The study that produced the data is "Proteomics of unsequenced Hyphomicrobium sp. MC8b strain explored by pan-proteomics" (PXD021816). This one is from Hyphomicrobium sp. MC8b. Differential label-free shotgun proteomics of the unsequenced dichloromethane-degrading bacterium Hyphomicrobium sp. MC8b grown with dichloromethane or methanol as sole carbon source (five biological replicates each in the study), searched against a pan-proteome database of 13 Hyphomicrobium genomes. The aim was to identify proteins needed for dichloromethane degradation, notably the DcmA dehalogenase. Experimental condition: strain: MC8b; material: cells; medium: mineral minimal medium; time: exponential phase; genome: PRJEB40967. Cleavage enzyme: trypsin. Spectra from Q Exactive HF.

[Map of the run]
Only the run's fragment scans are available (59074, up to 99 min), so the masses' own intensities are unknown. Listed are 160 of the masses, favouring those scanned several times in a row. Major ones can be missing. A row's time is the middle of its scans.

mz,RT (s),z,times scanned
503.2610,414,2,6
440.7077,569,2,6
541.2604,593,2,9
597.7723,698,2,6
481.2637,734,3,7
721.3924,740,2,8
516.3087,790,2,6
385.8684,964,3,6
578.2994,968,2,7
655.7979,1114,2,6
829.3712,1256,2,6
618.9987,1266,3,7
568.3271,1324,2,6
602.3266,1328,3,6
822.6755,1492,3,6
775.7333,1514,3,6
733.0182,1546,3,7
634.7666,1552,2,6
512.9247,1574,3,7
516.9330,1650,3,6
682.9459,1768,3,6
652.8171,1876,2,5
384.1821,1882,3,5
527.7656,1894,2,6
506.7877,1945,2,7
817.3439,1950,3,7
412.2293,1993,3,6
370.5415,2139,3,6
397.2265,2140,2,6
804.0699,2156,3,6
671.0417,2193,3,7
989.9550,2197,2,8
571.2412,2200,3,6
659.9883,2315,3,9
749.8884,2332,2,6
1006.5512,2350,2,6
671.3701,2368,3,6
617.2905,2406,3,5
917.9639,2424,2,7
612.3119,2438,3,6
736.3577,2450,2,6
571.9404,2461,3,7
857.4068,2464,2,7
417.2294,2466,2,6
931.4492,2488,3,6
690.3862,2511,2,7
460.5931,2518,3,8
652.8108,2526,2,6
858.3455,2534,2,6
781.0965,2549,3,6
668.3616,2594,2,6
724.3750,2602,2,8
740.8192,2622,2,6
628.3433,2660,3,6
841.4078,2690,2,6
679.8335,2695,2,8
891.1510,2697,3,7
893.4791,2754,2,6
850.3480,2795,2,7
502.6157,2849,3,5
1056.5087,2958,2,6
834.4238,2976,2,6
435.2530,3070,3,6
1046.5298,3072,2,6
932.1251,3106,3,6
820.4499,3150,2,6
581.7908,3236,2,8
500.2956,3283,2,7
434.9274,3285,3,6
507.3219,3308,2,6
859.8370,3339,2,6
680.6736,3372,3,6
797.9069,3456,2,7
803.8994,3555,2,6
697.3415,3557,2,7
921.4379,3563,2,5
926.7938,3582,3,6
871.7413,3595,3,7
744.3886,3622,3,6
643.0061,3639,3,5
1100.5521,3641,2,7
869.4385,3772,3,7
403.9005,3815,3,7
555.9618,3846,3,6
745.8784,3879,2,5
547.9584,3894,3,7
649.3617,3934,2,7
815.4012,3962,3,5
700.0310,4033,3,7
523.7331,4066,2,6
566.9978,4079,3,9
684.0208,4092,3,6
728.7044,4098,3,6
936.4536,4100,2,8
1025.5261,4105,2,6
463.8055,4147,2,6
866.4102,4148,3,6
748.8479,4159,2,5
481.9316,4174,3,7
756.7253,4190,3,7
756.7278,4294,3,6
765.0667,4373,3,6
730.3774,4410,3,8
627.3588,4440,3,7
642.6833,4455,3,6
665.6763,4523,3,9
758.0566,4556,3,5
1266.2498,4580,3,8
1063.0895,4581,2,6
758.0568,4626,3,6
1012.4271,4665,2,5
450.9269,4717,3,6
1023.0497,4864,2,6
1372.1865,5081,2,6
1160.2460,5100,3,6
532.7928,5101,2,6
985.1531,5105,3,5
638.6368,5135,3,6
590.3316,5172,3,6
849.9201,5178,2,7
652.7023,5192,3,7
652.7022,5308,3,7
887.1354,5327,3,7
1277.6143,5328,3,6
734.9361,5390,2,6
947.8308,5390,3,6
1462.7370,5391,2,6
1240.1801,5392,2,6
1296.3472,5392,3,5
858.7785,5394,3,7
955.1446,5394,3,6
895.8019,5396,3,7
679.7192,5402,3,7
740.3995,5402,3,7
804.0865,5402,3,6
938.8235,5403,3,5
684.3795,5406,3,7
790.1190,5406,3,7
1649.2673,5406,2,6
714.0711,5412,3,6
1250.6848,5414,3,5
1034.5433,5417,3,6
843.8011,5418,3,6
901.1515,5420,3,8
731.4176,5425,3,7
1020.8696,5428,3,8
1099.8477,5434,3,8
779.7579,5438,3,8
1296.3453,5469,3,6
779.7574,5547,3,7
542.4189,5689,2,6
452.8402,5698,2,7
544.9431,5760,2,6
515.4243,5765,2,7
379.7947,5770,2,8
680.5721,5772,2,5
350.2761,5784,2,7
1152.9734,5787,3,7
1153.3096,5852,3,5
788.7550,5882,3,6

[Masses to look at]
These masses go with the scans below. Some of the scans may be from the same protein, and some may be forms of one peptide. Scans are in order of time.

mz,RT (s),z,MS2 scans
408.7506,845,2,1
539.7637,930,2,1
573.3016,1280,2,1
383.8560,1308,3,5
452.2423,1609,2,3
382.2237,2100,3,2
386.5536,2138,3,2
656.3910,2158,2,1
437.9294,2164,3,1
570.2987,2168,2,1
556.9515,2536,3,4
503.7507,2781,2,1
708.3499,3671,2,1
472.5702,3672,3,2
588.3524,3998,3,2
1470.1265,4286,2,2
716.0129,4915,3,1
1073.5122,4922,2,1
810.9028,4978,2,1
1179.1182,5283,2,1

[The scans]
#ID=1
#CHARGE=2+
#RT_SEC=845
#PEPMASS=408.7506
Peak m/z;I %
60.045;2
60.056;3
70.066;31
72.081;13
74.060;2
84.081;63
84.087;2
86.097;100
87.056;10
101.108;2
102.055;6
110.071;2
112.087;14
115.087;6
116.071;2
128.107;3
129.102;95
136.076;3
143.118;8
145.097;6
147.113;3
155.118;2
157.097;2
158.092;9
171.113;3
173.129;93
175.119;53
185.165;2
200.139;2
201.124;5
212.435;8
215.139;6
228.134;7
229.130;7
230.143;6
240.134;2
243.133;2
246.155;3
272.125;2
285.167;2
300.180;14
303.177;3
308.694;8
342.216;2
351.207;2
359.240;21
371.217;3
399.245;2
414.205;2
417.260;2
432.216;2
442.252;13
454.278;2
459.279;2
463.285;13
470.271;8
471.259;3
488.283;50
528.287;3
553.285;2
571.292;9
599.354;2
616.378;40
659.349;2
Best hit: SLKELAR - 0.80
Peak labels: 175.119 y1, 246.155 y2, 359.240 y3, 488.283 y4, 616.378 y5, 308.694 y5^2, 201.124 b2, 158.092 y1-17, 229.130 y2-17, 342.216 y3-17, 470.271 y4-18, 471.259 y4-17, 599.354 y5-17, 300.180 y5-17^2, 60.045 a1, 173.129 a2, 215.139 internal EL-28, 243.133 internal EL, 84.081 Imm-K-17, 86.097 Imm-L/I, 101.108 Imm-K, 102.055 Imm-E, 112.087 Imm-R-17

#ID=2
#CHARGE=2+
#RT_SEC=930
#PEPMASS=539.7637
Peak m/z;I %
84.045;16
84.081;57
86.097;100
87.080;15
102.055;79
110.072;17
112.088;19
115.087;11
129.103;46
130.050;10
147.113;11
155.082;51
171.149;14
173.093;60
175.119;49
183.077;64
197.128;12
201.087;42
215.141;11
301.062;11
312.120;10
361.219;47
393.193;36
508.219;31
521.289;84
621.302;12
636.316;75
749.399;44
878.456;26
Best hit: EAELDSMRK - 0.95
Peak labels: 147.113 y1, 521.289 y4, 636.316 y5, 749.399 y6, 201.087 b2, 129.103 y1-18, 183.077 b2-18, 312.120 b3-18, 102.055 a1, 173.093 a2, 84.045 Imm-E-18, 84.081 Imm-K-17, 86.097 Imm-L/I, 112.088 Imm-R-17

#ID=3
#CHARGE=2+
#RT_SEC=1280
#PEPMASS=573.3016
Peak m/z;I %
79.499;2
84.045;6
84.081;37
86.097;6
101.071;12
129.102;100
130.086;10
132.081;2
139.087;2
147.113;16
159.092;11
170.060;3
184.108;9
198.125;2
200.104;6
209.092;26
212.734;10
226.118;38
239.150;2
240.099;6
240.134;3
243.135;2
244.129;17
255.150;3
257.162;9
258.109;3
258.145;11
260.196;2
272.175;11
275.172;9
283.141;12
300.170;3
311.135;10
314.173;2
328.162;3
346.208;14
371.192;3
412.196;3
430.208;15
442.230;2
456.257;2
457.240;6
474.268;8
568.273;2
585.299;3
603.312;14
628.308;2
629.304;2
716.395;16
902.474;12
Best hit: DKWIEQAQK - 0.99
Peak labels: 147.113 y1, 275.172 y2, 346.208 y3, 474.268 y4, 603.312 y5, 716.395 y6, 902.474 y7, 244.129 b2, 430.208 b3, 129.102 y1-18, 130.086 y1-17, 257.162 y2-18, 258.145 y2-17, 456.257 y4-18, 457.240 y4-17, 585.299 y5-18, 226.118 b2-18, 412.196 b3-18, 328.162 b5-17^2, 200.104 internal QA, 240.099 internal EQ-18, 243.135 internal IE, 258.109 internal EQ, 272.175 internal WI-28, 300.170 internal WI, 371.192 internal IEQ, 442.230 internal IEQA, 84.045 Imm-E-18, 84.081 Imm-K-17, 86.097 Imm-L/I, 101.071 Imm-Q, 159.092 Imm-W

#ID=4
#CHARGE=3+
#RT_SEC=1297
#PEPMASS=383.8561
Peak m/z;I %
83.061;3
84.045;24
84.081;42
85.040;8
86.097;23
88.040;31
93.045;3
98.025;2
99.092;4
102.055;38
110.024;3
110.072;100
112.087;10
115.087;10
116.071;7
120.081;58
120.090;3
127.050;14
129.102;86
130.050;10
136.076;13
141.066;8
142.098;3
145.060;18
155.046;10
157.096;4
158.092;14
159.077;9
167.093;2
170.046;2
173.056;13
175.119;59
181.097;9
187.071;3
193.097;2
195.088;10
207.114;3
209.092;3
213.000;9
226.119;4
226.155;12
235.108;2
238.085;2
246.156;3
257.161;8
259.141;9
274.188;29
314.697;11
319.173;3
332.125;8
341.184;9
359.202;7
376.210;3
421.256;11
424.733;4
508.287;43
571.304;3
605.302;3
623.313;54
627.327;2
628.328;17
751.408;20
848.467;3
Best hit: DGEPKDSFVR - 0.99
Peak labels: 175.119 y1, 274.188 y2, 421.256 y3, 508.287 y4, 623.313 y5, 751.408 y6, 376.210 y6^2, 848.467 y7, 424.733 y7^2, 173.056 b2, 158.092 y1-17, 257.161 y2-17, 605.302 y5-18, 155.046 b2-18, 88.040 a1, 145.060 a2, 159.077 internal GE-28, 187.071 internal GE, 207.114 internal SF-28, 226.155 internal PK, 235.108 internal SF, 341.184 internal PKD, 84.045 Imm-E-18, 84.081 Imm-K-17, 102.055 Imm-E, 112.087 Imm-R-17, 120.081 Imm-F

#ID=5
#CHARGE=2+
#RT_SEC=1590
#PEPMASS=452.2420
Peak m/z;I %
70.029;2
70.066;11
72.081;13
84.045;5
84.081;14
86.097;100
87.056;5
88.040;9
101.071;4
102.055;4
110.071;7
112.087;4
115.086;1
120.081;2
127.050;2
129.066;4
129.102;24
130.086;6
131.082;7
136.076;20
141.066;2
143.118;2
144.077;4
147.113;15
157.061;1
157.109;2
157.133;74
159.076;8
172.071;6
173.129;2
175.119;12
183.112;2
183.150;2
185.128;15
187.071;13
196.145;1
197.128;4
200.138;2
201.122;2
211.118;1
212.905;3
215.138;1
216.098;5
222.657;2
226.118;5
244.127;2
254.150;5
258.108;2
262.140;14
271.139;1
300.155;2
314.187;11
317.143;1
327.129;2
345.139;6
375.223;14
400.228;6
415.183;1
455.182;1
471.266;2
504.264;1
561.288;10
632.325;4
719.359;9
Best hit: ALSAGELDK - 0.99
Peak labels: 147.113 y1, 262.140 y2, 375.223 y3, 504.264 y4, 561.288 y5, 632.325 y6, 719.359 y7, 185.128 b2, 129.102 y1-18, 130.086 y1-17, 244.127 y2-18, 254.150 b3-18, 157.133 a2, 101.071 internal AG-28, 129.066 internal AG, 131.082 internal SA-28, 141.066 internal SA-18, 159.076 internal SA, 173.129 internal LS-28, 183.112 internal LS-18, 187.071 internal GE, 201.122 internal LS, 216.098 internal SAG, 258.108 internal AGE, 300.155 internal GEL, 345.139 internal SAGE, 415.183 internal GELD, 84.045 Imm-E-18, 84.081 Imm-K-17, 86.097 Imm-L/I, 88.040 Imm-D, 102.055 Imm-E

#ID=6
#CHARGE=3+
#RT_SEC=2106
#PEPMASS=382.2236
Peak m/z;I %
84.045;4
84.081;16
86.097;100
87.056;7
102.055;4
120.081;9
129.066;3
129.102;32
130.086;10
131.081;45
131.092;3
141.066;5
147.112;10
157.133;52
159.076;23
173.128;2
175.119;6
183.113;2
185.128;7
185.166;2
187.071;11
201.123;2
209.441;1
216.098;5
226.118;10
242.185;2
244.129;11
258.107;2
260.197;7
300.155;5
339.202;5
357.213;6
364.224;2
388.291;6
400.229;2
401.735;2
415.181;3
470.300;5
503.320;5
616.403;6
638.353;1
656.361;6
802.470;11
Relative to scan 5, this peptide measures about 241.18 Da heavier. Recurring here: scan 5's b2 and y1. Shifted by that mass: scan 5's y2 to 503.320 (y4 here), y3 to 616.403 (y5 here), y5 to 802.470 (y7 here).
Best hit: ALSAGELDKIK - 0.99
Peak labels: 147.112 y1, 260.197 y2, 388.291 y3, 503.320 y4, 616.403 y5, 802.470 y7, 401.735 y7^2, 185.128 b2, 129.102 y1-18, 130.086 y1-17, 242.185 y2-18, 364.224 y6-18^2, 157.133 a2, 129.066 internal AG, 131.081 internal SA-28, 141.066 internal SA-18, 159.076 internal SA, 173.128 internal LS-28, 183.113 internal LS-18, 187.071 internal GE, 201.123 internal LS, 216.098 internal SAG, 244.129 internal DK, 258.107 internal AGE, 300.155 internal GEL, 357.213 internal LDK, 415.181 internal GELD, 470.300 internal LDKI, 84.045 Imm-E-18, 84.081 Imm-K-17, 86.097 Imm-L/I, 102.055 Imm-E

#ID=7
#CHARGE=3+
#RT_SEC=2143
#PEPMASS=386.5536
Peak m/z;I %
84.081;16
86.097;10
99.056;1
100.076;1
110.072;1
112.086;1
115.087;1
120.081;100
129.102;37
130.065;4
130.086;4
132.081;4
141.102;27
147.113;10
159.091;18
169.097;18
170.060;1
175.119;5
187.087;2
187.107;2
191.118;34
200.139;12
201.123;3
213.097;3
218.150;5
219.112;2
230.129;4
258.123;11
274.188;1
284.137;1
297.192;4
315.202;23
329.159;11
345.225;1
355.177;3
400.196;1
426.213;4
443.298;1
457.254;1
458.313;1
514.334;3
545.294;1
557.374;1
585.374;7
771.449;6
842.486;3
Best hit: AFPAWAAKPAK - 0.99
Peak labels: 147.113 y1, 218.150 y2, 315.202 y3, 443.298 y4, 514.334 y5, 585.374 y6, 771.449 y7, 842.486 y8, 219.112 b2, 129.102 y1-18, 130.086 y1-17, 200.139 y2-18, 201.123 y2-17, 297.192 y3-18, 191.118 a2, 141.102 internal PA-28, 169.097 internal PA, 230.129 internal AW-28, 258.123 internal AW, 329.159 internal AWA, 355.177 internal PAW, 400.196 internal AWAA, 426.213 internal PAWA, 457.254 internal WAAK, 84.081 Imm-K-17, 120.081 Imm-F, 159.091 Imm-W

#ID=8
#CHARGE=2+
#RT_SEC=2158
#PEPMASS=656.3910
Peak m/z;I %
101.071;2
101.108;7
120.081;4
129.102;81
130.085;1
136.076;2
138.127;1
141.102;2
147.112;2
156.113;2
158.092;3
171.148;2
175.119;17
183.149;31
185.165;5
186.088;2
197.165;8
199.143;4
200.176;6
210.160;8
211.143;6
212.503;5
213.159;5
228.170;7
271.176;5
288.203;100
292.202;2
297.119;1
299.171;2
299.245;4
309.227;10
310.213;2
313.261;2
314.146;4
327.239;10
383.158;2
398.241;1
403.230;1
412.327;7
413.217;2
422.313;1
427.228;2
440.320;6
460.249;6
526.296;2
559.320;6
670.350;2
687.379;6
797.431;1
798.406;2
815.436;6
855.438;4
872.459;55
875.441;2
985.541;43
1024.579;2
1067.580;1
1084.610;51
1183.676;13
Best hit: KVVLGQQVGDLR - 0.99
Peak labels: 175.119 y1, 288.203 y2, 403.230 y3, 460.249 y4, 559.320 y5, 687.379 y6, 815.436 y7, 872.459 y8, 985.541 y9, 1084.610 y10, 1183.676 y11, 228.170 b2, 327.239 b3, 440.320 b4, 1024.579 b10, 158.092 y1-17, 271.176 y2-17, 670.350 y6-17, 797.431 y7-18, 798.406 y7-17, 855.438 y8-17, 1067.580 y10-17, 210.160 b2-18, 211.143 b2-17, 309.227 b3-18, 310.213 b3-17, 422.313 b4-18, 101.108 a1, 200.176 a2, 299.245 a3, 412.327 a4, 171.148 internal VV-28, 185.165 internal VL-28, 186.088 internal GQ, 199.143 internal VV, 213.159 internal VL, 299.171 internal LGQ, 314.146 internal GQQ, 398.241 internal VLGQ, 413.217 internal GQQV, 427.228 internal LGQQ, 101.071 Imm-Q

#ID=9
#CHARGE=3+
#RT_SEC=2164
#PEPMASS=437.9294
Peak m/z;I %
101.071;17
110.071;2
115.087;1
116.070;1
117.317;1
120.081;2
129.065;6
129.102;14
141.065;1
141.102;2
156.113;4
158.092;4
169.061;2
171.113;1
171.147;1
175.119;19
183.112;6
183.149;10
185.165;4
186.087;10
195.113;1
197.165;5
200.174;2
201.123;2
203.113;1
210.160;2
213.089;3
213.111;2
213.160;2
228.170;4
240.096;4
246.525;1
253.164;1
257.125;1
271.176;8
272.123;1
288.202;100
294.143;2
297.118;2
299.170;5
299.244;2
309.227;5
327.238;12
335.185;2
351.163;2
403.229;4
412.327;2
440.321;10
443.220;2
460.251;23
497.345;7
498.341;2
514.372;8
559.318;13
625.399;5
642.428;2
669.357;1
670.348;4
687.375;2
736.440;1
Same neutral mass as scan 8, at another charge and at about the same time. Recurring here: scan 8's b3, b4, y1, y2, y3, y4, y5 and y6.
Best hit: KVVLGQQVGDLR - 0.99
Peak labels: 175.119 y1, 288.202 y2, 403.229 y3, 460.251 y4, 559.318 y5, 687.375 y6, 228.170 b2, 327.238 b3, 440.321 b4, 497.345 b5, 625.399 b6, 158.092 y1-17, 271.176 y2-17, 443.220 y4-17, 670.348 y6-17, 335.185 y6-18^2, 210.160 b2-18, 309.227 b3-18, 736.440 b7-17, 200.174 a2, 299.244 a3, 412.327 a4, 171.113 internal LG, 185.165 internal VL-28, 186.087 internal GQ, 213.160 internal VL, 257.125 internal QQ, 272.123 internal VGD, 299.170 internal LGQ, 101.071 Imm-Q

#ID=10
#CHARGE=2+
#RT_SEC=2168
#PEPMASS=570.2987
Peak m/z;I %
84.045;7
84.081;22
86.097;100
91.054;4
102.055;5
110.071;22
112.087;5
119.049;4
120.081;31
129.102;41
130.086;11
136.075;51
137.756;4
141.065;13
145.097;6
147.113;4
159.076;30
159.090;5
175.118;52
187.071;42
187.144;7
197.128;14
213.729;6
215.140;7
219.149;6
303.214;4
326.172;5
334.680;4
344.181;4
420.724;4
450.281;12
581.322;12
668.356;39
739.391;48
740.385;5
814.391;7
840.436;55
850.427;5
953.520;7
Best hit: GELTASMFKR - 0.99
Peak labels: 175.118 y1, 303.214 y2, 450.281 y3, 581.322 y4, 668.356 y5, 334.680 y5^2, 739.391 y6, 840.436 y7, 420.724 y7^2, 953.520 y8, 187.071 b2, 159.076 a2, 187.144 internal LT-28, 197.128 internal LT-18, 215.140 internal LT, 326.172 internal ELT-18, 344.181 internal ELT, 84.045 Imm-E-18, 84.081 Imm-K-17, 86.097 Imm-L/I, 102.055 Imm-E, 112.087 Imm-R-17, 120.081 Imm-F

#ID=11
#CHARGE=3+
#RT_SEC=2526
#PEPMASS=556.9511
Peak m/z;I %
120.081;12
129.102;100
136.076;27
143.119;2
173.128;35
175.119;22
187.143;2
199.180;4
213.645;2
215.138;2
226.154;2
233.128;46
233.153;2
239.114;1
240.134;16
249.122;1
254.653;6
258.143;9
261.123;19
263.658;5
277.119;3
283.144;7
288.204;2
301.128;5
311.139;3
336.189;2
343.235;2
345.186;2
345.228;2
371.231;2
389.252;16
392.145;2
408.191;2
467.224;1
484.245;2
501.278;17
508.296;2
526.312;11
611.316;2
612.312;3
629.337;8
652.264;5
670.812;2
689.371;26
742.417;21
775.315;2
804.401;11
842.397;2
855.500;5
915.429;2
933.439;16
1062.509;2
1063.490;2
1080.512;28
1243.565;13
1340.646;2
Best hit: no reliable match

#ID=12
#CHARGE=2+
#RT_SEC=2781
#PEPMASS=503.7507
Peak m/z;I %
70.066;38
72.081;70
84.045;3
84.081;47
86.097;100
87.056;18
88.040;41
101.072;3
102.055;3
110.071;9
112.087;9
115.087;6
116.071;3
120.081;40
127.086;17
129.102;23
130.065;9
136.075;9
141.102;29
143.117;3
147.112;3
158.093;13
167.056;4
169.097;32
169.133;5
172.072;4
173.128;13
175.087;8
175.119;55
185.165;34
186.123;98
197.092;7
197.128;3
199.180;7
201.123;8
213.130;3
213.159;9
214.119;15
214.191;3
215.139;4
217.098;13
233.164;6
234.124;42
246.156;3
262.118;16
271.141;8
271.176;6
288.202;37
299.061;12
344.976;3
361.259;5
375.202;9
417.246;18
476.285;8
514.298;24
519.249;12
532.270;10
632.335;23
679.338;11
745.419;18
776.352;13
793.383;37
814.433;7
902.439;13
Best hit: NVNFDELR - 0.99
Peak labels: 175.119 y1, 288.202 y2, 417.246 y3, 532.270 y4, 679.338 y5, 793.383 y6, 214.119 b2, 158.093 y1-17, 271.176 y2-17, 776.352 y6-17, 197.092 b2-17, 87.056 a1, 186.123 a2, 234.124 internal NF-28, 262.118 internal NF, 72.081 Imm-V, 84.045 Imm-E-18, 86.097 Imm-L/I, 88.040 Imm-D, 102.055 Imm-E, 112.087 Imm-R-17, 120.081 Imm-F

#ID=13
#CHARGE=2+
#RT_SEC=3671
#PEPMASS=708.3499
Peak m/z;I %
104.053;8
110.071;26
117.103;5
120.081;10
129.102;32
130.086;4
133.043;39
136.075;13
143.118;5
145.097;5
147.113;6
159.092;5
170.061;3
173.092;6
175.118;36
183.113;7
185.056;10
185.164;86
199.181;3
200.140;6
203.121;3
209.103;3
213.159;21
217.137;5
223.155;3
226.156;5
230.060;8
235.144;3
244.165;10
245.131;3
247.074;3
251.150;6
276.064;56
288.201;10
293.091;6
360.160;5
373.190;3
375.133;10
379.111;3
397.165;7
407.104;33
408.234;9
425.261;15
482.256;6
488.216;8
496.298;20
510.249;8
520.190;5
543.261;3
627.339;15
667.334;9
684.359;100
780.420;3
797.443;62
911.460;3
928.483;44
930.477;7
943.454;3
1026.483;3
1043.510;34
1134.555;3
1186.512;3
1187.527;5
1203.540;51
Best hit: LVC(+57.02)DMLGMAHIR - 0.99
Peak labels: 175.118 y1, 288.201 y2, 425.261 y3, 496.298 y4, 627.339 y5, 684.359 y6, 797.443 y7, 928.483 y8, 1043.510 y9, 1203.540 y10, 213.159 b2, 373.190 b3, 488.216 b4, 408.234 y3-17, 667.334 y6-17, 780.420 y7-17, 911.460 y8-17, 1026.483 y9-17, 1186.512 y10-17, 185.164 a2, 209.103 internal AH, 217.137 internal ML-28, 223.155 internal HI-28, 245.131 internal ML, 247.074 internal DM, 251.150 internal HI, 276.064 internal C(+57.02)D, 360.160 internal DML, 375.133 internal VC(+57.02)D, 397.165 internal GMAH, 407.104 internal C(+57.02)DM, 520.190 internal C(+57.02)DML, 104.053 Imm-M, 110.071 Imm-H, 133.043 Imm-C(cam)

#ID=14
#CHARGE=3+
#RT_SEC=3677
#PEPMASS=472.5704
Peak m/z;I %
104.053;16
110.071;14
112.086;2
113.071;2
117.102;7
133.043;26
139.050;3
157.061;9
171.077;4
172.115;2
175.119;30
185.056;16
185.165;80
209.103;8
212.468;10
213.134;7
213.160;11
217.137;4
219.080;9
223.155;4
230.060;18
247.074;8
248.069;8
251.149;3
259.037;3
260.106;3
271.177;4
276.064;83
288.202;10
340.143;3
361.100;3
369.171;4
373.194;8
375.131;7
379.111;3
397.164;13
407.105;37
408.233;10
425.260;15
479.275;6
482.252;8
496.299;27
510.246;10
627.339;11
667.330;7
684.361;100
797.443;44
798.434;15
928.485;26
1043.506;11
The same neutral mass as scan 13, in a different charge state and at about the same time. Recurring here: scan 13's y2, y3, y4, y5, y6, y7, y8 and y9.
Best hit: LVC(+57.02)DMLGMAHIR - 0.99
Peak labels: 175.119 y1, 288.202 y2, 425.260 y3, 213.134 y3^2, 496.299 y4, 627.339 y5, 684.361 y6, 797.443 y7, 928.485 y8, 1043.506 y9, 213.160 b2, 373.194 b3, 271.177 y2-17, 408.233 y3-17, 479.275 y4-17, 667.330 y6-17, 185.165 a2, 209.103 internal AH, 219.080 internal DM-28, 223.155 internal HI-28, 247.074 internal DM, 248.069 internal C(+57.02)D-28, 251.149 internal HI, 260.106 internal VC(+57.02), 276.064 internal C(+57.02)D, 340.143 internal MAH, 375.131 internal VC(+57.02)D, 397.164 internal GMAH, 407.105 internal C(+57.02)DM, 104.053 Imm-M, 110.071 Imm-H, 112.086 Imm-R-17, 133.043 Imm-C(cam)

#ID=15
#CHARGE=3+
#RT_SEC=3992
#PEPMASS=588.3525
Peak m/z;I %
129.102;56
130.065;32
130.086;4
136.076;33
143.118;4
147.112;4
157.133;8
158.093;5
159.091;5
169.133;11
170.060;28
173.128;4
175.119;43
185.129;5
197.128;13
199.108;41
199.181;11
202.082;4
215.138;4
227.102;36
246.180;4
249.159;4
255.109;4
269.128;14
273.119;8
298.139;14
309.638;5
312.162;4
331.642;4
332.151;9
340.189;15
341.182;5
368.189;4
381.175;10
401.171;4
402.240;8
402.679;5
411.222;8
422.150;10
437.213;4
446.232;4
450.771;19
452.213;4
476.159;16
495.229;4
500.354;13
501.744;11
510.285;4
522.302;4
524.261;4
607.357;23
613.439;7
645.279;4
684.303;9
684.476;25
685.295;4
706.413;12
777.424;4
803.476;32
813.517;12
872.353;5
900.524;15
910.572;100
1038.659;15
Best hit: no peptide assigned

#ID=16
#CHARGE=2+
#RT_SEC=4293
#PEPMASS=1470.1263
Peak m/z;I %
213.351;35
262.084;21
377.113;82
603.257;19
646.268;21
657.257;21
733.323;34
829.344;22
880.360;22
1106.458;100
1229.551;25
Best hit: TC(+57.02)DIKDPSQNINWTC(+57.02)PEGGGGPNYAGM - 0.60
Peak labels: 880.360 y10, 1106.458 y12, 262.084 b2, 377.113 b3, 733.323 b6

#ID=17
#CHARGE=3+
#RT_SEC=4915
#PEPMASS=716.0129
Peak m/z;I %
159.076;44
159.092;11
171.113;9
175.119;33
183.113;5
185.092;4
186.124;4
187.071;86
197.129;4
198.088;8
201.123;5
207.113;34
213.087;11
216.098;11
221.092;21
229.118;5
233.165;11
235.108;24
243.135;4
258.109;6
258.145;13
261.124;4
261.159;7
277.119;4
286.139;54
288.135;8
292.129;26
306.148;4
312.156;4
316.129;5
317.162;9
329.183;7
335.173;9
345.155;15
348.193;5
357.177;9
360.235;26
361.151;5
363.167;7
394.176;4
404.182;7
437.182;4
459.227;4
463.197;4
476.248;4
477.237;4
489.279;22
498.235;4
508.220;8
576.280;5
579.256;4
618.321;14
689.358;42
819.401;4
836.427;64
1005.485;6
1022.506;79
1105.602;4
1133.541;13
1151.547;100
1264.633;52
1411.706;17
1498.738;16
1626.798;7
Best hit: GEVAYGASFIEWFAEEGKR - 0.99
Peak labels: 175.119 y1, 360.235 y3, 489.279 y4, 618.321 y5, 689.358 y6, 836.427 y7, 1022.506 y8, 1151.547 y9, 576.280 y9^2, 1264.633 y10, 1411.706 y11, 1498.738 y12, 1626.798 y14, 187.071 b2, 286.139 b3, 357.177 b4, 819.401 y7-17, 1005.485 y8-17, 1133.541 y9-18, 159.076 a2, 258.145 a3, 329.183 a4, 171.113 internal VA, 186.124 internal GK, 198.088 internal GAS-18, 201.123 internal EV-28, 207.113 internal AY-28, 216.098 internal GAS, 221.092 internal YG, 229.118 internal EV, 233.165 internal FI-28, 235.108 internal AY, 243.135 internal IE, 261.159 internal FI, 288.135 internal EW-28, 292.129 internal AYG, 306.148 internal ASF, 316.129 internal EW, 348.193 internal SFI, 363.167 internal AYGA, 463.197 internal EWF, 477.237 internal SFIE, 159.092 Imm-W

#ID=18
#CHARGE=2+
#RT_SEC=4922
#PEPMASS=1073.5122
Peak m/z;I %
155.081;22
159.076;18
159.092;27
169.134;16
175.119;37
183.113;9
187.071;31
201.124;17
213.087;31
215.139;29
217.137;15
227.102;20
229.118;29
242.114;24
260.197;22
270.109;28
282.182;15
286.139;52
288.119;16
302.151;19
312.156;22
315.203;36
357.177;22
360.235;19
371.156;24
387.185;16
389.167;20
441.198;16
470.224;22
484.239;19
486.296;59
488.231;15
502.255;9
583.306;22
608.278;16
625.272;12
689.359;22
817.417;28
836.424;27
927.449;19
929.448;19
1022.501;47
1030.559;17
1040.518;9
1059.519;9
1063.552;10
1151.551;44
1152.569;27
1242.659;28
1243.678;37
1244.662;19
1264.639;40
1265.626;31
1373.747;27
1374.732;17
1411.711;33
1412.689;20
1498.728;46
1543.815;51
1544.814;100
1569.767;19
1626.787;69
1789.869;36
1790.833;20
Same neutral mass as scan 17, at another charge and at about the same time. Shared peaks include scan 17's y6, y7, y8, y9, y10, y11, y12 and y14.
Best hit: GEVAYGASFIEWFAEEGKR - 0.99
Peak labels: 175.119 y1, 360.235 y3, 689.359 y6, 836.424 y7, 1022.501 y8, 1151.551 y9, 1264.639 y10, 1411.711 y11, 1498.728 y12, 1569.767 y13, 1626.787 y14, 1789.869 y15, 187.071 b2, 286.139 b3, 357.177 b4, 159.076 a2, 159.092 Imm-W

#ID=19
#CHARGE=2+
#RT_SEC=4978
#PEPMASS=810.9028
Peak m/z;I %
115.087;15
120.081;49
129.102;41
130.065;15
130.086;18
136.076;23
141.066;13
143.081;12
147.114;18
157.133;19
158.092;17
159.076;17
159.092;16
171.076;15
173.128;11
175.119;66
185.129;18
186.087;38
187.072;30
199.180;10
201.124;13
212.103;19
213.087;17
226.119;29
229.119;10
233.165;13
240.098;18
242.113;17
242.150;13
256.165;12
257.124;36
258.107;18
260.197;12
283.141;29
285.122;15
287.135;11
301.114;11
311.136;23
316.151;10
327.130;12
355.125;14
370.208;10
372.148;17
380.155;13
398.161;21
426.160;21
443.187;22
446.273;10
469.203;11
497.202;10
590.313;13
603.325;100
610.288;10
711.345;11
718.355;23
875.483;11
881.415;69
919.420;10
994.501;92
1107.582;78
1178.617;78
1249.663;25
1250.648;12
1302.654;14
Best hit: no peptide assigned

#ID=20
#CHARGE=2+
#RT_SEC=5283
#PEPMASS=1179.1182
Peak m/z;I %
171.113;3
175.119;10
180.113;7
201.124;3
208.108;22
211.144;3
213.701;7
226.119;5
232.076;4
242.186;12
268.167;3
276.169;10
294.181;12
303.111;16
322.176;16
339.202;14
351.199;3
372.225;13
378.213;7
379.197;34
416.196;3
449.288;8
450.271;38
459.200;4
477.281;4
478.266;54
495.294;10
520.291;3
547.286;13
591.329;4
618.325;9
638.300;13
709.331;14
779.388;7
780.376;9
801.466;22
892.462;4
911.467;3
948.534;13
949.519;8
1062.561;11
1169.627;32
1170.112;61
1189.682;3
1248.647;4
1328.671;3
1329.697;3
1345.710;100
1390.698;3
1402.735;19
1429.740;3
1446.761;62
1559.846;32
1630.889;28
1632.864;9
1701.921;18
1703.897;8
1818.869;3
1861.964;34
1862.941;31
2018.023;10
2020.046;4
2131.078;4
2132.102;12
Best hit: QPIGVC(+57.02)AAITPWNFPIAMITR with an M+1 precursor - 0.99
Peak labels: 175.119 y1, 276.169 y2, 520.291 y4, 591.329 y5, 801.466 y7, 948.534 y8, 1062.561 y9, 1248.647 y10, 1345.710 y11, 1446.761 y12, 1559.846 y13, 1630.889 y14, 1701.921 y15, 1861.964 y16, 2018.023 y18, 226.119 b2, 339.202 b3, 495.294 b5, 372.225 y3-17, 1328.671 y11-17, 1429.740 y12-17, 208.108 b2-18, 322.176 b3-17, 378.213 b4-18, 379.197 b4-17, 477.281 b5-18, 478.266 b5-17, 638.300 b6-17, 709.331 b7-17, 779.388 b8-18, 780.376 b8-17, 892.462 b9-18, 1390.698 b13-18, 1169.627 p-18^2, 1170.112 p-17^2, 171.113 internal IG, 211.144 internal PI, 232.076 internal C(+57.02)A, 268.167 internal PIG, 303.111 internal C(+57.02)AA, 416.196 internal C(+57.02)AAI

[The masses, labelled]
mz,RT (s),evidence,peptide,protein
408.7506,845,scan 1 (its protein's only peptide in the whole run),SLKELAR (uncertain),"ruvA, if the peptide is right (rests on one peptide)"
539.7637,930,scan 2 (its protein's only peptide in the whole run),EAELDSMRK,tatB (rests on one peptide)
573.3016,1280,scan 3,DKWIEQAQK,NADH dehydrogenase subunit E (A0A1I7NGG6)
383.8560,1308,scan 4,DGEPKDSFVR,Electron transfer flavoprotein-ubiquinone oxidoreductase (N0BAF6)
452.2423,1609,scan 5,ALSAGELDK,NADH dehydrogenase subunit E (A0A1I7NGG6)
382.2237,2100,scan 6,ALSAGELDKIK,NADH dehydrogenase subunit E (A0A1I7NGG6)
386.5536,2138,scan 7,AFPAWAAKPAK,Succinate semialdehyde dehydrogenase (A0A1I7NF50)
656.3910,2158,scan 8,KVVLGQQVGDLR,-
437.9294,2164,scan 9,KVVLGQQVGDLR,-
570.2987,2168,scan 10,GELTASMFKR,-
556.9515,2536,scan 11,not assigned,-
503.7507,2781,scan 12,NVNFDELR,-
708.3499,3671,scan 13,LVC(+57.02)DMLGMAHIR,NADH dehydrogenase subunit E (A0A1I7NGG6)
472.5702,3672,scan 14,LVC(+57.02)DMLGMAHIR,NADH dehydrogenase subunit E (A0A1I7NGG6)
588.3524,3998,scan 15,not assigned,-
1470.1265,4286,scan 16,TC(+57.02)DIKDPSQNINWTC(+57.02)PEGGGGPNYAGM (uncertain),"Electron transfer flavoprotein-ubiquinone oxidoreductase (A0A1I7NQA5), if the peptide is right"
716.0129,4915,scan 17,GEVAYGASFIEWFAEEGKR,Succinate semialdehyde dehydrogenase (A0A1I7NF50)
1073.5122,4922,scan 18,GEVAYGASFIEWFAEEGKR,Succinate semialdehyde dehydrogenase (A0A1I7NF50)
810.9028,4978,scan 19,not assigned,-
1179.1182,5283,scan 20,QPIGVC(+57.02)AAITPWNFPIAMITR with an M+1 precursor,Succinate semialdehyde dehydrogenase (A0A1I7NF50)

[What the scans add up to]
- Scans 3, 5, 6, 13 and 14: 4 peptides of NADH dehydrogenase subunit E (SAMN04488557_2063, A0A1I7NGG6, Hyphomicrobium facile). These scans cover residues 62-73, 269-279 and 363-371 of its 388 residues.
- Scans 7, 17, 18 and 20: 3 peptides of Succinate semialdehyde dehydrogenase (SAMN04488557_1913, A0A1I7NF50, Hyphomicrobium facile). These scans cover residues 58-68, 105-123 and 143-163 of its 484 residues.